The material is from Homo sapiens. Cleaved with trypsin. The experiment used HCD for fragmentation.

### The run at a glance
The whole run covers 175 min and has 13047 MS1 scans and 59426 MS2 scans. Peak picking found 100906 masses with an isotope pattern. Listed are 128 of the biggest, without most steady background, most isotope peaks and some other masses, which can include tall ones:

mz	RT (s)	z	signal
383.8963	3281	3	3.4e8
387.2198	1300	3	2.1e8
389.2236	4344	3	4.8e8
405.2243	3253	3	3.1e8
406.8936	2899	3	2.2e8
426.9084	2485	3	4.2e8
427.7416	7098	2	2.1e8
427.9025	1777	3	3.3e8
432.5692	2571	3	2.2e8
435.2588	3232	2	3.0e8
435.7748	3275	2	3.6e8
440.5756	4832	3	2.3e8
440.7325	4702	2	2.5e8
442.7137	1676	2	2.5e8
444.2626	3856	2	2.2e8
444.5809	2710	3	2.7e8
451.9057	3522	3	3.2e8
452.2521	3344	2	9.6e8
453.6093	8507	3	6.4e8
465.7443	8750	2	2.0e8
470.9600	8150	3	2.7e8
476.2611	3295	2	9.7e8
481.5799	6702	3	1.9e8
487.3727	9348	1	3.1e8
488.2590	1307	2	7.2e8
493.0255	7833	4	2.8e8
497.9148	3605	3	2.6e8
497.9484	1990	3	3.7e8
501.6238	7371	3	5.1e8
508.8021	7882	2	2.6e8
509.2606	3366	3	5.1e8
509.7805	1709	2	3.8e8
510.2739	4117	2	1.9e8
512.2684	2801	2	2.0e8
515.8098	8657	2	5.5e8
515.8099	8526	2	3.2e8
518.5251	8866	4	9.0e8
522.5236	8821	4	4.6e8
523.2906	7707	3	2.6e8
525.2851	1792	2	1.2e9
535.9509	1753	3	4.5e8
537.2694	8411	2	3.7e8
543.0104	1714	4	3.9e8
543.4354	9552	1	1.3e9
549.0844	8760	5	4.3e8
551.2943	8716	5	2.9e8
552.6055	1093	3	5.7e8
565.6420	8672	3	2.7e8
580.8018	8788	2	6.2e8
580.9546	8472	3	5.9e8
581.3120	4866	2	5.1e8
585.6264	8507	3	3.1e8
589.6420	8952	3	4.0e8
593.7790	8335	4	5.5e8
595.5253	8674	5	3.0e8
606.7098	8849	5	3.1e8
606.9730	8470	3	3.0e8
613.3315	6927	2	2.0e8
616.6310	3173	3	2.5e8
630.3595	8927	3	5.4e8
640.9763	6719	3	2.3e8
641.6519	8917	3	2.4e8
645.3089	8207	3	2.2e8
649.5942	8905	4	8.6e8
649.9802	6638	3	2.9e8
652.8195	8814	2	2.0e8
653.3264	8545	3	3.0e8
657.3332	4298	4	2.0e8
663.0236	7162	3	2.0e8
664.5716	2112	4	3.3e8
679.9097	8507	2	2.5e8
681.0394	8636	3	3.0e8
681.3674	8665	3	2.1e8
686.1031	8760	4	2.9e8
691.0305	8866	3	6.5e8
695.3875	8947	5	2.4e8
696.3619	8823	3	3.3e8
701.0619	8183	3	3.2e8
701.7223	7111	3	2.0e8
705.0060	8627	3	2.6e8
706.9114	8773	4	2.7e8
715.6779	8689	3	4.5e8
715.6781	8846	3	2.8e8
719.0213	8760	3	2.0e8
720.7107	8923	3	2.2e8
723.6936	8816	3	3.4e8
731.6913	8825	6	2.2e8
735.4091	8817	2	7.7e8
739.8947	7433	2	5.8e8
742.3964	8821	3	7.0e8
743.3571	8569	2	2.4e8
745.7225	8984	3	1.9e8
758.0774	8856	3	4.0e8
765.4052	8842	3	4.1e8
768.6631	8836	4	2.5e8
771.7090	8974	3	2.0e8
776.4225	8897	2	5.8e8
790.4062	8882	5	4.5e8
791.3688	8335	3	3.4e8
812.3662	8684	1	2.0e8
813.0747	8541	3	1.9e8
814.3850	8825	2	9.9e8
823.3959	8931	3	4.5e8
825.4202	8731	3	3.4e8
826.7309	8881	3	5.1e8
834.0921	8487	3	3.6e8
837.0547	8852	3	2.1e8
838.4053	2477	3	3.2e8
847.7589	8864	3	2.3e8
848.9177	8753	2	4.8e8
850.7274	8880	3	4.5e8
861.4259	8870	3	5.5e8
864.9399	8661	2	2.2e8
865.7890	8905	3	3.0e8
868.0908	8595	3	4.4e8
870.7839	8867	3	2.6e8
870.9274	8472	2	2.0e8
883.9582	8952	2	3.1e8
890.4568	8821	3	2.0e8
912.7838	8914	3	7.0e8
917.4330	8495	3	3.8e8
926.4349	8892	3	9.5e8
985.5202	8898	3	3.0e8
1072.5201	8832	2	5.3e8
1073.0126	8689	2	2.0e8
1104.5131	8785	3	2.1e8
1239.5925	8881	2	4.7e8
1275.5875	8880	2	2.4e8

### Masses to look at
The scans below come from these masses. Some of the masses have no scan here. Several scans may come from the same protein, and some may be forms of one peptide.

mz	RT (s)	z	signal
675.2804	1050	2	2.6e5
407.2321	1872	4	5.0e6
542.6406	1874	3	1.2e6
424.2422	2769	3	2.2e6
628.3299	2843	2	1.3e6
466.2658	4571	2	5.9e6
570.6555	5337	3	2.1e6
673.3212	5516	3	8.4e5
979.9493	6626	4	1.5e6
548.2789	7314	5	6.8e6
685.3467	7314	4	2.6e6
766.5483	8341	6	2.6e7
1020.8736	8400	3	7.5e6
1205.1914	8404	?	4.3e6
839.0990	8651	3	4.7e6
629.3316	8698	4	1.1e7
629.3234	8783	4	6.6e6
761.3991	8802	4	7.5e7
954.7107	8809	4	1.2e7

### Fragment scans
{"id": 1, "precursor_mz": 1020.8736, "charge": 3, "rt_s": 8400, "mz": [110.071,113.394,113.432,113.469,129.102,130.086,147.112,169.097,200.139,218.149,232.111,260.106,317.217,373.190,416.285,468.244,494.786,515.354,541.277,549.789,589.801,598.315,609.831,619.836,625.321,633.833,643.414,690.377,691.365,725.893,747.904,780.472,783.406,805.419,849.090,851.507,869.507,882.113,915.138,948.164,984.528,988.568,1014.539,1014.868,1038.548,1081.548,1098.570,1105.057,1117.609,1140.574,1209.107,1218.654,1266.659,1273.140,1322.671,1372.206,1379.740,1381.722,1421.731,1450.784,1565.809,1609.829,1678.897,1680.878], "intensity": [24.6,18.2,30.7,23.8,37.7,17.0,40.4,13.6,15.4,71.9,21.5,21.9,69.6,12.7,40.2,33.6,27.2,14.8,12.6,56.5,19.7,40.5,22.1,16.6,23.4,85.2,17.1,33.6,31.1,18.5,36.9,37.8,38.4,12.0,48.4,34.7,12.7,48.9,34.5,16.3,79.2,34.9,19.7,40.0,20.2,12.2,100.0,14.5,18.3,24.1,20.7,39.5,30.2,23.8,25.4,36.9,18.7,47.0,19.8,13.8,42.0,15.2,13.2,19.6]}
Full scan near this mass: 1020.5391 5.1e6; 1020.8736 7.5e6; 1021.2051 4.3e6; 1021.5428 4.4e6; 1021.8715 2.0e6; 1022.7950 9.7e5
Peak identities: 147.112 = y1 +K, 218.149 = y2 +A, 317.217 = y3 +V, 416.285 = y4 +V, 515.354 = y5 +V, 643.414 = y6 +Q, 780.472 = y7 +H, 851.507 = y8 +A, 988.568 = y9 +H, 494.786 = y9++, 1117.609 = y10 +E, 1218.654 = y11 +T, 609.831 = y11++, 1381.722 = y12 +Y, 691.365 = y12++, 747.904 = y13++ +I, 1609.829 = y14 +D, 805.419 = y14++, 1680.878 = y15 +A, 1038.548 = y19++, 260.106 = b2 +C[Carbamidomethyl]V, 373.190 = b3 +I, 869.507 = b7, 984.528 = b8 +D, 1098.570 = b9 +N, 549.789 = b9++, 598.315 = b10++ +P, 1266.659 = b11 +A, 633.833 = b11++, 1379.740 = b12 +L, 690.377 = b12++, 1450.784 = b13 +A, 725.893 = b13++, 1565.809 = b14 +D, 783.406 = b14++, 1678.897 = b15 +I, 1105.057 = b19++, 1140.574 = b20++ +A, 1209.107 = b21++ +H, 1273.140 = b22++ +Q, 1322.671 = b23++ +V, 1372.206 = b24++ +V, 1421.731 = b25++ +V, 129.102 = y1-H2O, 130.086 = y1-NH3, 200.139 = y2-H2O, 1081.548 = b9-NH3, 541.277 = b9-NH3++, 589.801 = b10-NH3++, 625.321 = b11-NH3++, 232.111 = a2, 1014.539 = p-H2O+++, 1014.868 = p-NH3+++, 169.097 = int. PA, 468.244 = int. PALAD, 110.071 = imm H
Leading candidate: C[Carbamidomethyl]VILRNIDNPALADIYTEHAHQVVVAK isolated at M+1 (prob. 0.99)

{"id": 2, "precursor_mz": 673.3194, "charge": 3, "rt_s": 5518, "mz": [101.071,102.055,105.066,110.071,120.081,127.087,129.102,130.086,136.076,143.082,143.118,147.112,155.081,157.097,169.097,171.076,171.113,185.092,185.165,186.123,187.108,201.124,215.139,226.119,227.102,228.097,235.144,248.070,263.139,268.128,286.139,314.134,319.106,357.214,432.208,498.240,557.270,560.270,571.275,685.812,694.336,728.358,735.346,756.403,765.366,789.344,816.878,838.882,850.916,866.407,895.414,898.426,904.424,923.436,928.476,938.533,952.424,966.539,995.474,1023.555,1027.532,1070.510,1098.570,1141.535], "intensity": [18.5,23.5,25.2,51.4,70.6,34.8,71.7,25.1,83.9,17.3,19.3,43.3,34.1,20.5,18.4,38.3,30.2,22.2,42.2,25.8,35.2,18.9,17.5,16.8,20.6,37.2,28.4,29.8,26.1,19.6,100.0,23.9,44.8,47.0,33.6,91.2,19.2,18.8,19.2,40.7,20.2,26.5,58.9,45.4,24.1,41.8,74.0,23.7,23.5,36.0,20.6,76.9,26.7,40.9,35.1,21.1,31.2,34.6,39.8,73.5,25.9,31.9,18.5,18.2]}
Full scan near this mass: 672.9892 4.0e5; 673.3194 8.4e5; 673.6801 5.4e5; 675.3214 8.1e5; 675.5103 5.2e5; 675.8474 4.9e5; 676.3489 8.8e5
Peak identities: -
Leading candidate: no peptide assigned

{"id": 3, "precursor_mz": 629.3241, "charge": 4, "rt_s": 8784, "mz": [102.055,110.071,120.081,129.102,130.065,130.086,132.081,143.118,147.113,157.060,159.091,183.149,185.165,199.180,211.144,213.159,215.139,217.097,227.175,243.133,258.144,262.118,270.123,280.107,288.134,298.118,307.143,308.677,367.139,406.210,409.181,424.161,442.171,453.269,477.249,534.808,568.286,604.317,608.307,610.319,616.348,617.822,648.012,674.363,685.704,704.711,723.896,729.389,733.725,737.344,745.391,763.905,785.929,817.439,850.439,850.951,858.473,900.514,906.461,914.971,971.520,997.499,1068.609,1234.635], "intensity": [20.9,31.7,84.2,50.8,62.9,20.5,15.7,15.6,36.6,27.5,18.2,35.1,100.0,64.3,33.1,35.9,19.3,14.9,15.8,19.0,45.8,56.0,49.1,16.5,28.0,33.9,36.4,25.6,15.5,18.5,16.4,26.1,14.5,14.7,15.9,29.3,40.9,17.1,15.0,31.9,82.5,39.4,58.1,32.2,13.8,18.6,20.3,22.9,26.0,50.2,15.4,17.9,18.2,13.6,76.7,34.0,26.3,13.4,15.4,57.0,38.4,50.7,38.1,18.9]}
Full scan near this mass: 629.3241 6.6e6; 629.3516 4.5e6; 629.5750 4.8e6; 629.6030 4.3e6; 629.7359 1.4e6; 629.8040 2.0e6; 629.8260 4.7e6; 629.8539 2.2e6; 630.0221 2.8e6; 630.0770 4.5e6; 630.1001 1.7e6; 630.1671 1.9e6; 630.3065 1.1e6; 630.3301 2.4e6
Peak identities: 147.113 = y1 +K, 817.439 = y7, 729.389 = y13++, 785.929 = y14++ +L, 914.971 = y16++ +EE, 610.319 = y16+++, 971.520 = y17++ +L, 648.012 = y17+++, 685.704 = y18+++ +L, 704.711 = y19+++ +G, 733.725 = y20+++ +S, 129.102 = y1-H2O, 130.086 = y1-NH3, 258.144 = y2-NH3, 906.461 = y16-NH3++, 298.118 = b2-H2O, 442.171 = b4-H2O, 102.055 = a1, 288.134 = a2, 159.091 = imm W
Leading candidate: EWSGLLEELARN[Deamidated]GQIDKEAVQK (prob. 0.80)

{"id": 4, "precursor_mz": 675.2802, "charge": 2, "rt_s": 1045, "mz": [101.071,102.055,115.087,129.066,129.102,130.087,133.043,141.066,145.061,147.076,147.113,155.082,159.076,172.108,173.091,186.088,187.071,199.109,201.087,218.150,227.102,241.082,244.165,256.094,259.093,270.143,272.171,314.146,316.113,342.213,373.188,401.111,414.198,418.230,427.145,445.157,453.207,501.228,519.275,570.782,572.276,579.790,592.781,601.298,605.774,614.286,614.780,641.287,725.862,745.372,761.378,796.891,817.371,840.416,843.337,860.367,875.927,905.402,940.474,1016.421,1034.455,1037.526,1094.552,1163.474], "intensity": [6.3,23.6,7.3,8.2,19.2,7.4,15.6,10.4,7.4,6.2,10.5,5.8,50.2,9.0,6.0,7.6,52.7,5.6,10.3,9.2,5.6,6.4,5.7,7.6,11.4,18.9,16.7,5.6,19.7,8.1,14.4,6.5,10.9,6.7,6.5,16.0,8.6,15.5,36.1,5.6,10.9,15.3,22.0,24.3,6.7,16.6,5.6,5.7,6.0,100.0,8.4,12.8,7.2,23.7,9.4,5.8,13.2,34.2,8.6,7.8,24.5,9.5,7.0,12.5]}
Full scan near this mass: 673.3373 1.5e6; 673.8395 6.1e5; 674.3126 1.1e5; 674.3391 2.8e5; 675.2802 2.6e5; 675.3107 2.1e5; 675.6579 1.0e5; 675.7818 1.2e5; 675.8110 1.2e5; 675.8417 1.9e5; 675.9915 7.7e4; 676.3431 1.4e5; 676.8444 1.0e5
Peak identities: 147.113 = y1 +K, 218.150 = y2 +A, 418.230 = y4 +AE, 519.275 = y5 +T, 745.372 = y7 +PE, 373.188 = y7++, 905.402 = y8 +C[Carbamidomethyl], 453.207 = y8++, 1034.455 = y9 +E, 1163.474 = y10 +E, 187.071 = b2 +DA, 316.113 = b3 +E, 445.157 = b4 +E, 129.102 = y1-H2O, 130.087 = y1-NH3, 1016.421 = y9-H2O, 427.145 = b4-H2O, 159.076 = a2, 155.082 = int. TA-H2O, 173.091 = int. TA, 199.109 = int. PE-CO, 201.087 = int. AE, 227.102 = int. PE, 241.082 = int. EE-H2O, 259.093 = int. EE, 102.055 = imm E, 133.043 = imm C(cam)
Leading candidate: DAEEC[Carbamidomethyl]PETAEAK (prob. 0.99)

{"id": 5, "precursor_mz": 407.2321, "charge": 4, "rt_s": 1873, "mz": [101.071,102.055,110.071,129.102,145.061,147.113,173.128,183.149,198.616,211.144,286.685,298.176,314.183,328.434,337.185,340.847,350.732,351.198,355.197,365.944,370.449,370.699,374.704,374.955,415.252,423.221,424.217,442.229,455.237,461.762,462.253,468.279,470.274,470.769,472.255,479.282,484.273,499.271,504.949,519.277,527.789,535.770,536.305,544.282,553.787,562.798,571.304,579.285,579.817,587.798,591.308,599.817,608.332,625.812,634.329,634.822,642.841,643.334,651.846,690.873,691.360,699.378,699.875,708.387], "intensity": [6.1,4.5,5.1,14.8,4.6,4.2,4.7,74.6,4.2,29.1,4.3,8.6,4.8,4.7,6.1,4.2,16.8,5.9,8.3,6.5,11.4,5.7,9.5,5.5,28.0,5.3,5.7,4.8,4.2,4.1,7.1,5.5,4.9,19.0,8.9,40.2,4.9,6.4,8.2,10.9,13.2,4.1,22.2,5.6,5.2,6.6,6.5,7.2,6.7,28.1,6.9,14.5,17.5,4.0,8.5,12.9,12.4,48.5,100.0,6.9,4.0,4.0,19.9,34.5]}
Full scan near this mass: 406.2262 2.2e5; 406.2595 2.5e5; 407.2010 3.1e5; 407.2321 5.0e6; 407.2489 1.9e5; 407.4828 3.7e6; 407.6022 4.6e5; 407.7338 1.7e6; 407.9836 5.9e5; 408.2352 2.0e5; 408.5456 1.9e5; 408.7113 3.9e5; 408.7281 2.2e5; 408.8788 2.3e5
Peak identities: 147.113 = y1 +K, 350.732 = y5++, 415.252 = y6++ +E, 479.282 = y7++ +Q, 536.305 = y8++ +N, 579.817 = y9++ +S, 608.332 = y10++ +G, 651.846 = y11++ +S, 708.387 = y12++ +L, 504.949 = y13+++ +P, 211.144 = b2 +IP, 468.279 = b5 +LSG, 129.102 = y1-H2O, 470.274 = y7-H2O++, 470.769 = y7-NH3++, 527.789 = y8-NH3++, 571.304 = y9-NH3++, 599.817 = y10-NH3++, 642.841 = y11-H2O++, 643.334 = y11-NH3++, 699.378 = y12-H2O++, 699.875 = y12-NH3++, 183.149 = a2, 145.061 = int. SG, 298.176 = int. PLS, 355.197 = int. PLSG, 442.229 = int. PLSGS, 101.071 = imm Q, 102.055 = imm E
Leading candidate: IPLSGSNQEIRRQK (prob. 0.99)

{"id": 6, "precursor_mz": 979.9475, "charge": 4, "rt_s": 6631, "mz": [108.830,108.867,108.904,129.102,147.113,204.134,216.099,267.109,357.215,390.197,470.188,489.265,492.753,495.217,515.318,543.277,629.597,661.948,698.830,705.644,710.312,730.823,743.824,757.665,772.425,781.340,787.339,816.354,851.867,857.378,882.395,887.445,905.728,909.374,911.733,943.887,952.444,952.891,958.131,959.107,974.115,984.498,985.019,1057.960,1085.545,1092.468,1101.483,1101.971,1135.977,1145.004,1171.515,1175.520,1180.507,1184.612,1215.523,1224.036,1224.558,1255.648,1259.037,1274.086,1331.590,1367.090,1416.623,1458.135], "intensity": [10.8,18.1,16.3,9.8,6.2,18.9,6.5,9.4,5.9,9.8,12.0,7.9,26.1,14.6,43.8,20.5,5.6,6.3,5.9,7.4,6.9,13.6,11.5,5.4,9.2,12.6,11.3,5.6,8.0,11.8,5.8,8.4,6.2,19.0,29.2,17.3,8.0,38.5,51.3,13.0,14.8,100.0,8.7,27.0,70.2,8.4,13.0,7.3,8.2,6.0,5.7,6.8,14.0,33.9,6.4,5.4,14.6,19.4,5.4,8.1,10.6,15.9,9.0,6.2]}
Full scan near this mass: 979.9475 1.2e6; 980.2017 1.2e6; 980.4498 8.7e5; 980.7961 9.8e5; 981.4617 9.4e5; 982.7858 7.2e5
Peak identities: 147.113 = y1 +K, 204.134 = y2 +G, 515.318 = y5 +PTL, 772.425 = y7 +EQ, 887.445 = y8 +D, 984.498 = y9 +P, 492.753 = y9++, 1085.545 = y10 +T, 543.277 = y10++, 1184.612 = y11 +V, 1255.648 = y12 +A, 267.109 = b2 +HE, 495.217 = b4 +EV, 710.312 = b6 +SQ, 857.378 = b7 +F, 743.824 = b13++, 787.339 = b14++ +S, 851.867 = b15++ +E, 909.374 = b16++ +D, 952.891 = b17++ +S, 1057.960 = b19++ +PL, 705.644 = b19+++, 1101.483 = b20++ +S, 1145.004 = b21++ +S, 1180.507 = b22++ +A, 1224.036 = b23++ +S, 816.354 = b23+++, 1367.090 = b26++ +SQA, 911.733 = b26+++, 1416.623 = b27++ +V, 129.102 = y1-H2O, 943.887 = b17-H2O++, 1092.468 = b20-H2O++, 1135.977 = b21-H2O++, 1171.515 = b22-H2O++, 1215.523 = b23-NH3++, 1259.037 = b24-NH3++, 1458.135 = b28-H2O++, 216.099 = int. SQ, 470.188 = int. PDEQ
Leading candidate: HEEVSQFKEEGDASEDSPLSSASSQAVTPDEQPTLGK (prob. 0.99)

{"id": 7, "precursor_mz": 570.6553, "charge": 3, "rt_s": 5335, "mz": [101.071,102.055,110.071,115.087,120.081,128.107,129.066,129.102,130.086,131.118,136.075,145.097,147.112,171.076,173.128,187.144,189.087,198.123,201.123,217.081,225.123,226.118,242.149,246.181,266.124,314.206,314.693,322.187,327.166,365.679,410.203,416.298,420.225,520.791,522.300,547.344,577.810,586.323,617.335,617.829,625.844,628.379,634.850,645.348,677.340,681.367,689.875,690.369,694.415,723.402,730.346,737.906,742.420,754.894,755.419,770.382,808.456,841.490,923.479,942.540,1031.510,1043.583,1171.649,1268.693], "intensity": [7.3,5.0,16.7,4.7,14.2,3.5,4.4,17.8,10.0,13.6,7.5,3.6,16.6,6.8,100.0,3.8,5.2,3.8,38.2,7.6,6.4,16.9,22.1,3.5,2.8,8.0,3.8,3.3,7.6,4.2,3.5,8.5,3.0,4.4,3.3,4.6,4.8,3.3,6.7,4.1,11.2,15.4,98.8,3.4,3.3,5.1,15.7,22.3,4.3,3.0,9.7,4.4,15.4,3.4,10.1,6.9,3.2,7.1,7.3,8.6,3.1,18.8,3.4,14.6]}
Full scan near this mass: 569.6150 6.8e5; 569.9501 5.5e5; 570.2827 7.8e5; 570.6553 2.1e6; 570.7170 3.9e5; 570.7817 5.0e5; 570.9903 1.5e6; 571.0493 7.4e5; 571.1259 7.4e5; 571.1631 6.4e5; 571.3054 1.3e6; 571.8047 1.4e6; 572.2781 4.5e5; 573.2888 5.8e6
Peak identities: 147.112 = y1 +K, 416.298 = y3 +RI, 628.379 = y5 +PD, 314.693 = y5++, 742.420 = y6 +N, 841.490 = y7 +V, 942.540 = y8 +T, 1043.583 = y9 +T, 522.300 = y9++, 1171.649 = y10 +Q, 586.323 = y10++, 1268.693 = y11 +P, 634.850 = y11++, 755.419 = y13++ +LQ, 201.123 = b2 +SI, 314.206 = b3 +L, 129.102 = y1-H2O, 130.086 = y1-NH3, 577.810 = y10-NH3++, 625.844 = y11-H2O++, 689.875 = y12-H2O++, 690.369 = y12-NH3++, 173.128 = a2, 198.123 = int. QP-CO, 226.118 = int. QP, 242.149 = int. LQ, 327.166 = int. PQT, 101.071 = imm Q
Leading candidate: SILQPQTTVNPDRIK (prob. 0.99)

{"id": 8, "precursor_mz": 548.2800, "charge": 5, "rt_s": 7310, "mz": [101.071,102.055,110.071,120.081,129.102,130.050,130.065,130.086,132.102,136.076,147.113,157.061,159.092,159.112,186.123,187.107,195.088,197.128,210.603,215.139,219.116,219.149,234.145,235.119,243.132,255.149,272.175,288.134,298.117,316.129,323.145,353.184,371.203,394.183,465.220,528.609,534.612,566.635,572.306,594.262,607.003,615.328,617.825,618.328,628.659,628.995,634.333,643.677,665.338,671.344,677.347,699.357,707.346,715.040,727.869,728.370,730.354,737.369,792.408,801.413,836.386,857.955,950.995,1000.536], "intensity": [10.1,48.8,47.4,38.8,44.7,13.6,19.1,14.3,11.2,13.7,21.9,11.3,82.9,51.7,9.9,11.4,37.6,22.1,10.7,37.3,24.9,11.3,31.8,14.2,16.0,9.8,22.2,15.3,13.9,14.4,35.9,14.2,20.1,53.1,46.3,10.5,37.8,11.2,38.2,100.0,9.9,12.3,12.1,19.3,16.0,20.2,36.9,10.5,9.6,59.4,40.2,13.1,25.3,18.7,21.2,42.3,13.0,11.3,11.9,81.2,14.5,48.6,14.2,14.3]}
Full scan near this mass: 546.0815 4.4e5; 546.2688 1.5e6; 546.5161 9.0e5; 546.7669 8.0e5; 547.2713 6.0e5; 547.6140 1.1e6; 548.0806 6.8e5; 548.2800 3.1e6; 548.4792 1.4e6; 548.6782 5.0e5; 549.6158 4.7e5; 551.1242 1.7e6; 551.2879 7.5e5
Peak identities: 147.113 = y1 +K, 234.145 = y2 +S, 371.203 = y3 +H, 615.328 = y5 +ML, 730.354 = y6 +D, 801.413 = y14++, 534.612 = y14+++, 857.955 = y15++ +L, 572.306 = y15+++, 950.995 = y16++ +W, 634.333 = y16+++, 677.347 = y17+++ +E, 715.040 = y18+++ +I, 195.088 = b2 +GH, 323.145 = b3 +Q, 394.183 = b4 +A, 465.220 = b5 +A, 594.262 = b6 +E, 707.346 = b7 +I, 836.386 = b8 +E, 129.102 = y1-H2O, 130.086 = y1-NH3, 792.408 = y14-H2O++, 215.139 = int. EI-CO, 243.132 = int. EI, 288.134 = int. EW-CO, 298.117 = int. EW-H2O, 316.129 = int. EW, 101.071 = imm Q, 102.055 = imm E, 110.071 = imm H, 120.081 = imm F, 159.092 = imm W
Leading candidate: GHQAAEIEWLGFRKPSQADMLHSK isolated at M+1 (prob. 0.99)

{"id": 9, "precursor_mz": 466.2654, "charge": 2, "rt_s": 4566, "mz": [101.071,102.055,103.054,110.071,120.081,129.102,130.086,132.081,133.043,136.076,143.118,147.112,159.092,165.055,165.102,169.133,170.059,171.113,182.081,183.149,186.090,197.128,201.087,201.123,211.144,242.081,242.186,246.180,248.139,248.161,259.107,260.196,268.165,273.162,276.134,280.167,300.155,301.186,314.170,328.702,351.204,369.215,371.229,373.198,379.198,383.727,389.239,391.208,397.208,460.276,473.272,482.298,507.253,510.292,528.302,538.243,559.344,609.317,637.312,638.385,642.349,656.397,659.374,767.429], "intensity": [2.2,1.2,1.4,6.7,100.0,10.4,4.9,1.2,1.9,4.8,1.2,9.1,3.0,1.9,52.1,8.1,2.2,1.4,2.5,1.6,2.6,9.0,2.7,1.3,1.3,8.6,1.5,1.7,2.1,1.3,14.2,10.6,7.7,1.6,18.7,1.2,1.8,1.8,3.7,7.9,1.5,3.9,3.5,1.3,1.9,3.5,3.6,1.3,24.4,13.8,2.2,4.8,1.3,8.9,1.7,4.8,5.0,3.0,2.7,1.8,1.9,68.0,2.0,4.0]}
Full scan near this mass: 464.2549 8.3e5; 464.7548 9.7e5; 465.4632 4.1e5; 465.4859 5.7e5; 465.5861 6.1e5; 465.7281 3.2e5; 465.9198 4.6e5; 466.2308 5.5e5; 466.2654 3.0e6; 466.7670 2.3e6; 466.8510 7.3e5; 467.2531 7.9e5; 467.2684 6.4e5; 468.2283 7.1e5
Peak identities: 147.112 = y1 +K, 260.196 = y2 +L, 389.239 = y3 +E, 460.276 = y4 +A, 559.344 = y5 +V, 656.397 = y6 +P, 328.702 = y6++, 276.134 = b2 +FQ, 129.102 = y1-H2O, 130.086 = y1-NH3, 242.186 = y2-H2O, 371.229 = y3-H2O, 638.385 = y6-H2O, 767.429 = y7-NH3, 383.727 = y7-H2O++, 259.107 = b2-NH3, 248.139 = a2, 143.118 = int. VA-CO, 169.133 = int. PV-CO, 171.113 = int. VA, 197.128 = int. PV, 201.087 = int. AE, 268.165 = int. PVA, 300.155 = int. VAE, 314.170 = int. AEL, 397.208 = int. PVAE, 510.292 = int. PVAEL, 101.071 = imm Q, 102.055 = imm E, 120.081 = imm F
Leading candidate: FQPVAELK (prob. 0.99)

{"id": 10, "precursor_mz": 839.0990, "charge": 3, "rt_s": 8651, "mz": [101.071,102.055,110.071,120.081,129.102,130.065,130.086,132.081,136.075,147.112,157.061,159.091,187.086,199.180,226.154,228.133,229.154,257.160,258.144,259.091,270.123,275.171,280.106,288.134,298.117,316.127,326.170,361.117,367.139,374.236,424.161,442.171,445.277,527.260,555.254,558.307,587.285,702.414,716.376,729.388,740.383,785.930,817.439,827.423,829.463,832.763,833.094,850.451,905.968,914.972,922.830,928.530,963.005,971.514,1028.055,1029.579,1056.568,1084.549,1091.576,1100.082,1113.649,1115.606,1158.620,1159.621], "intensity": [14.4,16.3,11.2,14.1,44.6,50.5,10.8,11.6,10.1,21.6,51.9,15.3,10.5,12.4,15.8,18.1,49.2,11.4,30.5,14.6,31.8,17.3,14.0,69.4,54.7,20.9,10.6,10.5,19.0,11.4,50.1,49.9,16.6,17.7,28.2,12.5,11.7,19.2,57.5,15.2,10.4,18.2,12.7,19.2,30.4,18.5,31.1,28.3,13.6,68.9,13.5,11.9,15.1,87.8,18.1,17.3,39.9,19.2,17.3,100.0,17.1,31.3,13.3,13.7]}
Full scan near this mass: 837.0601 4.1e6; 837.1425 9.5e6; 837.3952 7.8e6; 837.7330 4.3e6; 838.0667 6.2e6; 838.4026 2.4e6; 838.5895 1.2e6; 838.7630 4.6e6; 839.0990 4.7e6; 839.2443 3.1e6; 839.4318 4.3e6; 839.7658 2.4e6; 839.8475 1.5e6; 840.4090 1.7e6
Peak identities: 147.112 = y1 +K, 275.171 = y2 +Q, 374.236 = y3 +V, 445.277 = y4 +A, 702.414 = y6 +KE, 817.439 = y7 +D, 1115.606 = y10 +GQI, 558.307 = y10++, 729.388 = y13++ +ARN[Deamidated], 785.930 = y14++ +L, 850.451 = y15++ +E, 914.972 = y16++ +E, 971.514 = y17++ +L, 1028.055 = y18++ +L, 1056.568 = y19++ +G, 1100.082 = y20++ +S, 316.127 = b2 +EW, 129.102 = y1-H2O, 130.086 = y1-NH3, 257.160 = y2-H2O, 258.144 = y2-NH3, 905.968 = y16-H2O++, 963.005 = y17-NH3++, 1091.576 = y20-NH3++, 298.117 = b2-H2O, 442.171 = b4-H2O, 555.254 = b5-H2O, 102.055 = a1, 288.134 = a2, 832.763 = p-H2O+++, 833.094 = p-NH3+++, 228.133 = int. VQ, 259.091 = int. EE, 101.071 = imm Q, 159.091 = imm W
Leading candidate: EWSGLLEELARN[Deamidated]GQIDKEAVQK isolated at M+1 (prob. 0.90)

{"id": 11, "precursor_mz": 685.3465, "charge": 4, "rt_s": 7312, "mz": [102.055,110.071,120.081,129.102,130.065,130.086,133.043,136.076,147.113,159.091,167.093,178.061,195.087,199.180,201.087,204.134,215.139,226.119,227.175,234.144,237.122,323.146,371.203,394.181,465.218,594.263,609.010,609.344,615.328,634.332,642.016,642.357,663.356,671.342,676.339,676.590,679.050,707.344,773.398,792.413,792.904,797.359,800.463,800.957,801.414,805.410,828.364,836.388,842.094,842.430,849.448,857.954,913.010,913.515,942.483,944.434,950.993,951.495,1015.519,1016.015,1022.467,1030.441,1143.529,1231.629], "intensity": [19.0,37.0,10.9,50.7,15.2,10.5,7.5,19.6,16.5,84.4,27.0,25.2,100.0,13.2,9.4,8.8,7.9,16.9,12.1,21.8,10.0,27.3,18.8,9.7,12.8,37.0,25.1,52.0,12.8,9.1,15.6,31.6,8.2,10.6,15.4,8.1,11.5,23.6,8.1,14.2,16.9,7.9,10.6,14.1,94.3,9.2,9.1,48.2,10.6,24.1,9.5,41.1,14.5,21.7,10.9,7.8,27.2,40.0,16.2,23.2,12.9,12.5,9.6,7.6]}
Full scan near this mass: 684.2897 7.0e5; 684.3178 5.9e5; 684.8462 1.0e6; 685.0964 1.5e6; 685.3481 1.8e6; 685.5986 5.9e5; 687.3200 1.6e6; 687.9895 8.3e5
Peak identities: 147.113 = y1 +K, 234.144 = y2 +S, 371.203 = y3 +H, 615.328 = y5 +ML, 801.414 = y14++, 857.954 = y15++ +L, 950.993 = y16++ +W, 634.332 = y16+++, 1015.519 = y17++ +E, 805.410 = y21+++, 195.087 = b2 +GH, 323.146 = b3 +Q, 394.181 = b4 +A, 465.218 = b5 +A, 594.263 = b6 +E, 707.344 = b7 +I, 836.388 = b8 +E, 1022.467 = b9 +W, 129.102 = y1-H2O, 130.086 = y1-NH3, 792.413 = y14-H2O++, 792.904 = y14-NH3++, 849.448 = y15-NH3++, 942.483 = y16-NH3++, 167.093 = a2, 201.087 = int. AE, 102.055 = imm E, 110.071 = imm H, 120.081 = imm F, 159.091 = imm W, 951.495 = y16++ 13C, 1016.015 = y17++ 13C
Leading candidate: GHQAAEIEWLGFRKPSQADMLHSK isolated at M+2 (prob. 0.99)

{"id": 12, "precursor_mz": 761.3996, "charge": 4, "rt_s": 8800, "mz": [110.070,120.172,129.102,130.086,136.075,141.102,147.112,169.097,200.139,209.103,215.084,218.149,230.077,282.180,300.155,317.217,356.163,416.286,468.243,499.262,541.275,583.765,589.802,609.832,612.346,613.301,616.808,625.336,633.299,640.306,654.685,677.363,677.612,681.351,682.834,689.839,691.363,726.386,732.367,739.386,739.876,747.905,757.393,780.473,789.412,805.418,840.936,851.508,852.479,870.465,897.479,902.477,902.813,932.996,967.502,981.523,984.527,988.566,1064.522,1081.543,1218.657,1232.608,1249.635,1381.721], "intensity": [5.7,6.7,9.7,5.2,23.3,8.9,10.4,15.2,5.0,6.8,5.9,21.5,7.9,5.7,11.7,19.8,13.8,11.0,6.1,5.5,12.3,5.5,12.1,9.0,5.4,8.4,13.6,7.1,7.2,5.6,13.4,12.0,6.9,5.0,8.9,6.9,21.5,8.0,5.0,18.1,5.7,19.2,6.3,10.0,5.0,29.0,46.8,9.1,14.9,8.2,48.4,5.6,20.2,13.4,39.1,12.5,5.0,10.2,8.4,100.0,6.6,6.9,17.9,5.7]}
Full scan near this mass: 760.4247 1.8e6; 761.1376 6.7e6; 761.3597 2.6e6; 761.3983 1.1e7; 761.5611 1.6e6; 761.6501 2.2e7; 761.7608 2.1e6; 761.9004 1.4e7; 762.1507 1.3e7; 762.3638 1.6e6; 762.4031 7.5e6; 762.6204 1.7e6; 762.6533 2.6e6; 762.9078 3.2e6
Peak identities: 147.112 = y1 +K, 218.149 = y2 +A, 317.217 = y3 +V, 416.286 = y4 +V, 780.473 = y7 +HQV, 851.508 = y8 +A, 988.566 = y9 +H, 1218.657 = y11 +TE, 609.832 = y11++, 1381.721 = y12 +Y, 691.363 = y12++, 747.905 = y13++ +I, 805.418 = y14++ +D, 840.936 = y15++ +A, 897.479 = y16++ +L, 932.996 = y17++ +A, 981.523 = y18++ +P, 654.685 = y18+++, 356.163 = b3 +C[Pyro-carbamidomethyl]VI, 739.386 = b6 +LRN, 852.479 = b7 +I, 967.502 = b8 +D, 1081.543 = b9 +N, 541.275 = b9++, 589.802 = b10++ +P, 1249.635 = b11 +A, 129.102 = y1-H2O, 130.086 = y1-NH3, 200.139 = y2-H2O, 1064.522 = b9-NH3, 1232.608 = b11-NH3, 616.808 = b11-NH3++, 215.084 = a2, 141.102 = int. PA-CO, 169.097 = int. PA, 209.103 = int. HA, 230.077 = int. DN, 282.180 = int. PAL, 300.155 = int. LAD, 468.243 = int. PALAD, 499.262 = int. RNID, 110.070 = imm H, 136.075 = imm Y
Leading candidate: C[Pyro-carbamidomethyl]VILRNIDNPALADIYTEHAHQVVVAK (prob. 0.70)

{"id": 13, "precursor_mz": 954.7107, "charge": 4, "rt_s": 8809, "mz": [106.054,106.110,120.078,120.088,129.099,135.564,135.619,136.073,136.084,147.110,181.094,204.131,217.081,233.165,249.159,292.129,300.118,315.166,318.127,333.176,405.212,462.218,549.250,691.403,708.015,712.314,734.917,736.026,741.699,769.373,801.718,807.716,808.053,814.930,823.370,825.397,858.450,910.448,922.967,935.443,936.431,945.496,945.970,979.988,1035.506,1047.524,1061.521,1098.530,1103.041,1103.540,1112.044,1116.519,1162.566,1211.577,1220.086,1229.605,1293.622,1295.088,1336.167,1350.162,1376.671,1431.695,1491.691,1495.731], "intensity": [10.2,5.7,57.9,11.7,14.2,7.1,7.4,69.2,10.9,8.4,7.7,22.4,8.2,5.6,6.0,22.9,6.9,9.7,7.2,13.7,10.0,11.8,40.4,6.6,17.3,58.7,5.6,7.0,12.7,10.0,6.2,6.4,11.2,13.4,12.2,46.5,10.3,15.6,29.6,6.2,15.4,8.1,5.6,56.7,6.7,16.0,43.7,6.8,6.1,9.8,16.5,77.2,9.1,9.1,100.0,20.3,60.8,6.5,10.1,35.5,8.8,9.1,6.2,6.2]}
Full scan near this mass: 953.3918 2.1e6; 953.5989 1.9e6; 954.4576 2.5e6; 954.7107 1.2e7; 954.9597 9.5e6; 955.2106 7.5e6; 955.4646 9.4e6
Peak identities: 333.176 = y3 +EGK, 462.218 = y4 +E, 549.250 = y5 +S, 712.314 = y6 +Y, 825.397 = y7 +L, 1116.519 = y9 +YQ, 1229.605 = y10 +I, 1376.671 = y11 +F, 1491.691 = y12 +D, 691.403 = b12++, 734.917 = b13++ +S, 814.930 = b14++ +C[Carbamidomethyl], 858.450 = b15++ +S, 922.967 = b16++ +E, 979.988 = b17++ +N, 1061.521 = b18++ +Y, 708.015 = b18+++, 1112.044 = b19++ +T, 741.699 = b19+++, 1162.566 = b20++ +T, 1220.086 = b21++ +D, 1293.622 = b22++ +F, 1350.162 = b23++ +I, 1431.695 = b24++ +Y, 1495.731 = b25++ +Q, 315.166 = y3-H2O, 935.443 = y8-H2O, 936.431 = y8-NH3, 1103.041 = b19-H2O++, 1103.540 = b19-NH3++, 217.081 = int. ES, 292.129 = int. YQ, 300.118 = int. TTD-H2O, 318.127 = int. TTD, 405.212 = int. IYQ
Leading candidate: TTIQRGLVLRNESC[Carbamidomethyl]SENYTTDFIYQLYSEEGK isolated at M+1 (prob. 0.99)

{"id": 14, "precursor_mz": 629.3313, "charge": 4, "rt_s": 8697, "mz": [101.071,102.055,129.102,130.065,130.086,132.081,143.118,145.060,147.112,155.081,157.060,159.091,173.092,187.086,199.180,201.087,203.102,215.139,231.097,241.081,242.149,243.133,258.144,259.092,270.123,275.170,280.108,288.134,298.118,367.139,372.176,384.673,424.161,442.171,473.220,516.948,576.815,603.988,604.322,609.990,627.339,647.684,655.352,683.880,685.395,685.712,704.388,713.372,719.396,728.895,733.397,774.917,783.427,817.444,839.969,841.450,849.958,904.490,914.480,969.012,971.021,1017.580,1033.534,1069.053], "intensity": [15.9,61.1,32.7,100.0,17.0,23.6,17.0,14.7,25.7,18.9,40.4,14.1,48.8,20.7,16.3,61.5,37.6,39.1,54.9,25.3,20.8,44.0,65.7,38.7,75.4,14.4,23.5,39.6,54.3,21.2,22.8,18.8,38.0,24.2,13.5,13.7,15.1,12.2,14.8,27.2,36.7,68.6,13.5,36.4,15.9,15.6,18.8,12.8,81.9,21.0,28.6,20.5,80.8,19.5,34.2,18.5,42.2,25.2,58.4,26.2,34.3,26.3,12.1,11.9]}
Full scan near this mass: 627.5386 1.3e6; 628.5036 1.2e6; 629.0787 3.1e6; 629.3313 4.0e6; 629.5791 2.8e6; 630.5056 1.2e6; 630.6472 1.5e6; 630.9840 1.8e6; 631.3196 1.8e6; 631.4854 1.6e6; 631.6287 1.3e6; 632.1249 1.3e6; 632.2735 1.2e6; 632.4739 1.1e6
Peak identities: 147.112 = y1 +K, 275.170 = y2 +Q, 817.444 = y7, 728.895 = y13++, 849.958 = y15++ +EL, 914.480 = y16++ +E, 609.990 = y16+++, 971.021 = y17++ +L, 647.684 = y17+++, 704.388 = y19+++ +GL, 733.397 = y20+++ +S, 129.102 = y1-H2O, 130.086 = y1-NH3, 258.144 = y2-NH3, 841.450 = y15-NH3++, 298.118 = b2-H2O, 442.171 = b4-H2O, 102.055 = a1, 288.134 = a2, 372.176 = int. LEE, 101.071 = imm Q, 159.091 = imm W
Leading candidate: EWSGLLEELARNGQIDKEAVQK isolated at M+1 (prob. 0.90)

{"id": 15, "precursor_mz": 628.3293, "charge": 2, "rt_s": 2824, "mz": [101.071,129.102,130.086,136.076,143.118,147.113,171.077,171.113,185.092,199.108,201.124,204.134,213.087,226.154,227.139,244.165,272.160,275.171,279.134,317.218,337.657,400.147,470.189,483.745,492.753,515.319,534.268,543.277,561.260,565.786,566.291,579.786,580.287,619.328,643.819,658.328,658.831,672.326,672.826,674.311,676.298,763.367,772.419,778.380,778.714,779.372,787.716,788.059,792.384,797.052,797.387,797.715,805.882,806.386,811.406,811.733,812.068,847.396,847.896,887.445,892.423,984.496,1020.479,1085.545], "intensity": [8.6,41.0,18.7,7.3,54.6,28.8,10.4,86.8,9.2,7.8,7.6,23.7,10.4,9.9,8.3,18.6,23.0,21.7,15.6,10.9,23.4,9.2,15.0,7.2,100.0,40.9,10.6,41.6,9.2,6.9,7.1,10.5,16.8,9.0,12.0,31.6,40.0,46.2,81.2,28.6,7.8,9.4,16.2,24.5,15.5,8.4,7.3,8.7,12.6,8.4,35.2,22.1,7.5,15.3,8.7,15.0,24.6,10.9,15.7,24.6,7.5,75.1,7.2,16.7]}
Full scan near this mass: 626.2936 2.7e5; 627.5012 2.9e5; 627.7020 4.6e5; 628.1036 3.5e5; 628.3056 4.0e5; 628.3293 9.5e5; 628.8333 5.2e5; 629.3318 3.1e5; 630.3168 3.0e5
Relative to scan 6, this peptide measures about 2661.12 Da lighter. Shared peaks include that scan's y2, y5, y7, y8, y9, y9++, y10 and y10++.
Peak identities: 147.113 = y1 +K, 204.134 = y2 +G, 317.218 = y3 +L, 515.319 = y5 +PT, 772.419 = y7 +EQ, 887.445 = y8 +D, 984.496 = y9 +P, 492.753 = y9++, 1085.545 = y10 +T, 543.277 = y10++, 171.113 = b2 +AV, 272.160 = b3 +T, 129.102 = y1-H2O, 130.086 = y1-NH3, 483.745 = y9-H2O++, 534.268 = y10-H2O++, 143.118 = a2, 244.165 = a3, 619.328 = p-H2O++, 185.092 = int. PD-CO, 199.108 = int. TP, 201.124 = int. VT, 213.087 = int. PD, 470.189 = int. PDEQ, 101.071 = imm Q
Leading candidate: AVTPDEQPTLGK (prob. 0.99)

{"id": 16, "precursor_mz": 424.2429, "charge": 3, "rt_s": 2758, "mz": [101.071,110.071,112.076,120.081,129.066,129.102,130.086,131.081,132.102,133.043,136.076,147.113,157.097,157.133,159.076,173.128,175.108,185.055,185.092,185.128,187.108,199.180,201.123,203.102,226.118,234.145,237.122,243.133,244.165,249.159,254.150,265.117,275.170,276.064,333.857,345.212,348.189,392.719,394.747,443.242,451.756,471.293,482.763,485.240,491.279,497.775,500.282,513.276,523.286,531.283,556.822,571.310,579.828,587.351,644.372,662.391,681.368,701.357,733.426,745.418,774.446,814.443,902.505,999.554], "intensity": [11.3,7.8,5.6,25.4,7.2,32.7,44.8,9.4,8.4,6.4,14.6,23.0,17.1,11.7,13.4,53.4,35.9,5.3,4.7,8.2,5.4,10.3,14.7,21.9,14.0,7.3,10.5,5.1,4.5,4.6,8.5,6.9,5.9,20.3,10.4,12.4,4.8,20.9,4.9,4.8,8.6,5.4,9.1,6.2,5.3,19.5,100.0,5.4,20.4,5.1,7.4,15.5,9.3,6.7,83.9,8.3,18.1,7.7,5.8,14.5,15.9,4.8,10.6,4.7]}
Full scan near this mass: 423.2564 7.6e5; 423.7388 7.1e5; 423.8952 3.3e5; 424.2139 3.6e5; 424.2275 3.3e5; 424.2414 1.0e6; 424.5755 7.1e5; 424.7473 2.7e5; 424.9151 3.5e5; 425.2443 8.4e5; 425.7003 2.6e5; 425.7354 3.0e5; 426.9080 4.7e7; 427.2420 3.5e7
Peak identities: 147.113 = y1 +K, 234.145 = y2 +S, 774.446 = y7, 902.505 = y8 +Q, 451.756 = y8++, 999.554 = y9 +P, 500.282 = y9++, 333.857 = y9+++, 556.822 = y10++ +L, 159.076 = b2 +AS, 129.102 = y1-H2O, 130.086 = y1-NH3, 187.108 = y4-NH3++, 443.242 = y8-NH3++, 491.279 = y9-H2O++, 254.150 = b3-H2O, 131.081 = a2, 244.165 = a3, 513.276 = int. QVER, 101.071 = imm Q
Leading candidate: ASLPQVERGVSK (prob. 0.99)

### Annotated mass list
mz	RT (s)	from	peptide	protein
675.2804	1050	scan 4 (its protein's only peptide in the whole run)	DAEEC[Carbamidomethyl]PETAEAK	PPP6R3 (rests on one peptide)
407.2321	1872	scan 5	IPLSGSNQEIRRQK	ERMN
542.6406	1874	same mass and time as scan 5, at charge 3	IPLSGSNQEIRRQK	ERMN
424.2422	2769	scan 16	ASLPQVERGVSK	WDR1
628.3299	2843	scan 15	AVTPDEQPTLGK	ERMN
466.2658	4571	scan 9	FQPVAELK	PFKP (or a close relative)
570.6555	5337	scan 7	SILQPQTTVNPDRIK	NOVA1
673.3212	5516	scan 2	unassigned	-
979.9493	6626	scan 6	HEEVSQFKEEGDASEDSPLSSASSQAVTPDEQPTLGK	ERMN
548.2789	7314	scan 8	GHQAAEIEWLGFRKPSQADMLHSK isolated at M+1	ERMN
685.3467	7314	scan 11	GHQAAEIEWLGFRKPSQADMLHSK isolated at M+2	ERMN
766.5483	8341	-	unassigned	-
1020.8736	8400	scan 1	C[Carbamidomethyl]VILRNIDNPALADIYTEHAHQVVVAK isolated at M+1	WDR1
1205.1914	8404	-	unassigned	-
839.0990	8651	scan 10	EWSGLLEELARN[Deamidated]GQIDKEAVQK isolated at M+1	PFKP
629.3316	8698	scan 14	EWSGLLEELARNGQIDKEAVQK isolated at M+1	PFKP
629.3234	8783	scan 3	EWSGLLEELARN[Deamidated]GQIDKEAVQK (uncertain)	PFKP, if the peptide is right
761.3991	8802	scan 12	C[Pyro-carbamidomethyl]VILRNIDNPALADIYTEHAHQVVVAK (uncertain)	WDR1, if the peptide is right
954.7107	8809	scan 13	TTIQRGLVLRNESC[Carbamidomethyl]SENYTTDFIYQLYSEEGK isolated at M+1	PFKP

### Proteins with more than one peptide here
- Scans 1 and 16: 2 peptides of WD repeat-containing protein 1 (WDR1, O75083). These scans cover residues 10-21 and 39-65 of its 606 residues. Scan 12 may belong here too.
- Scans 5, 6, 8, 11 and 15: 4 peptides of Ermin (ERMN, Q8TAM6). These scans cover residues 118-131, 151-174 and 210-246 of its 284 residues.
- Scans 9, 10, 13 and 14: 3 peptides of ATP-dependent 6-phosphofructokinase, platelet type (PFKP, Q01813). These scans cover residues 140-161, 628-659 and 729-736 of its 784 residues. 1 of the peptides could also come from a close relative. Scan 3 may belong here too.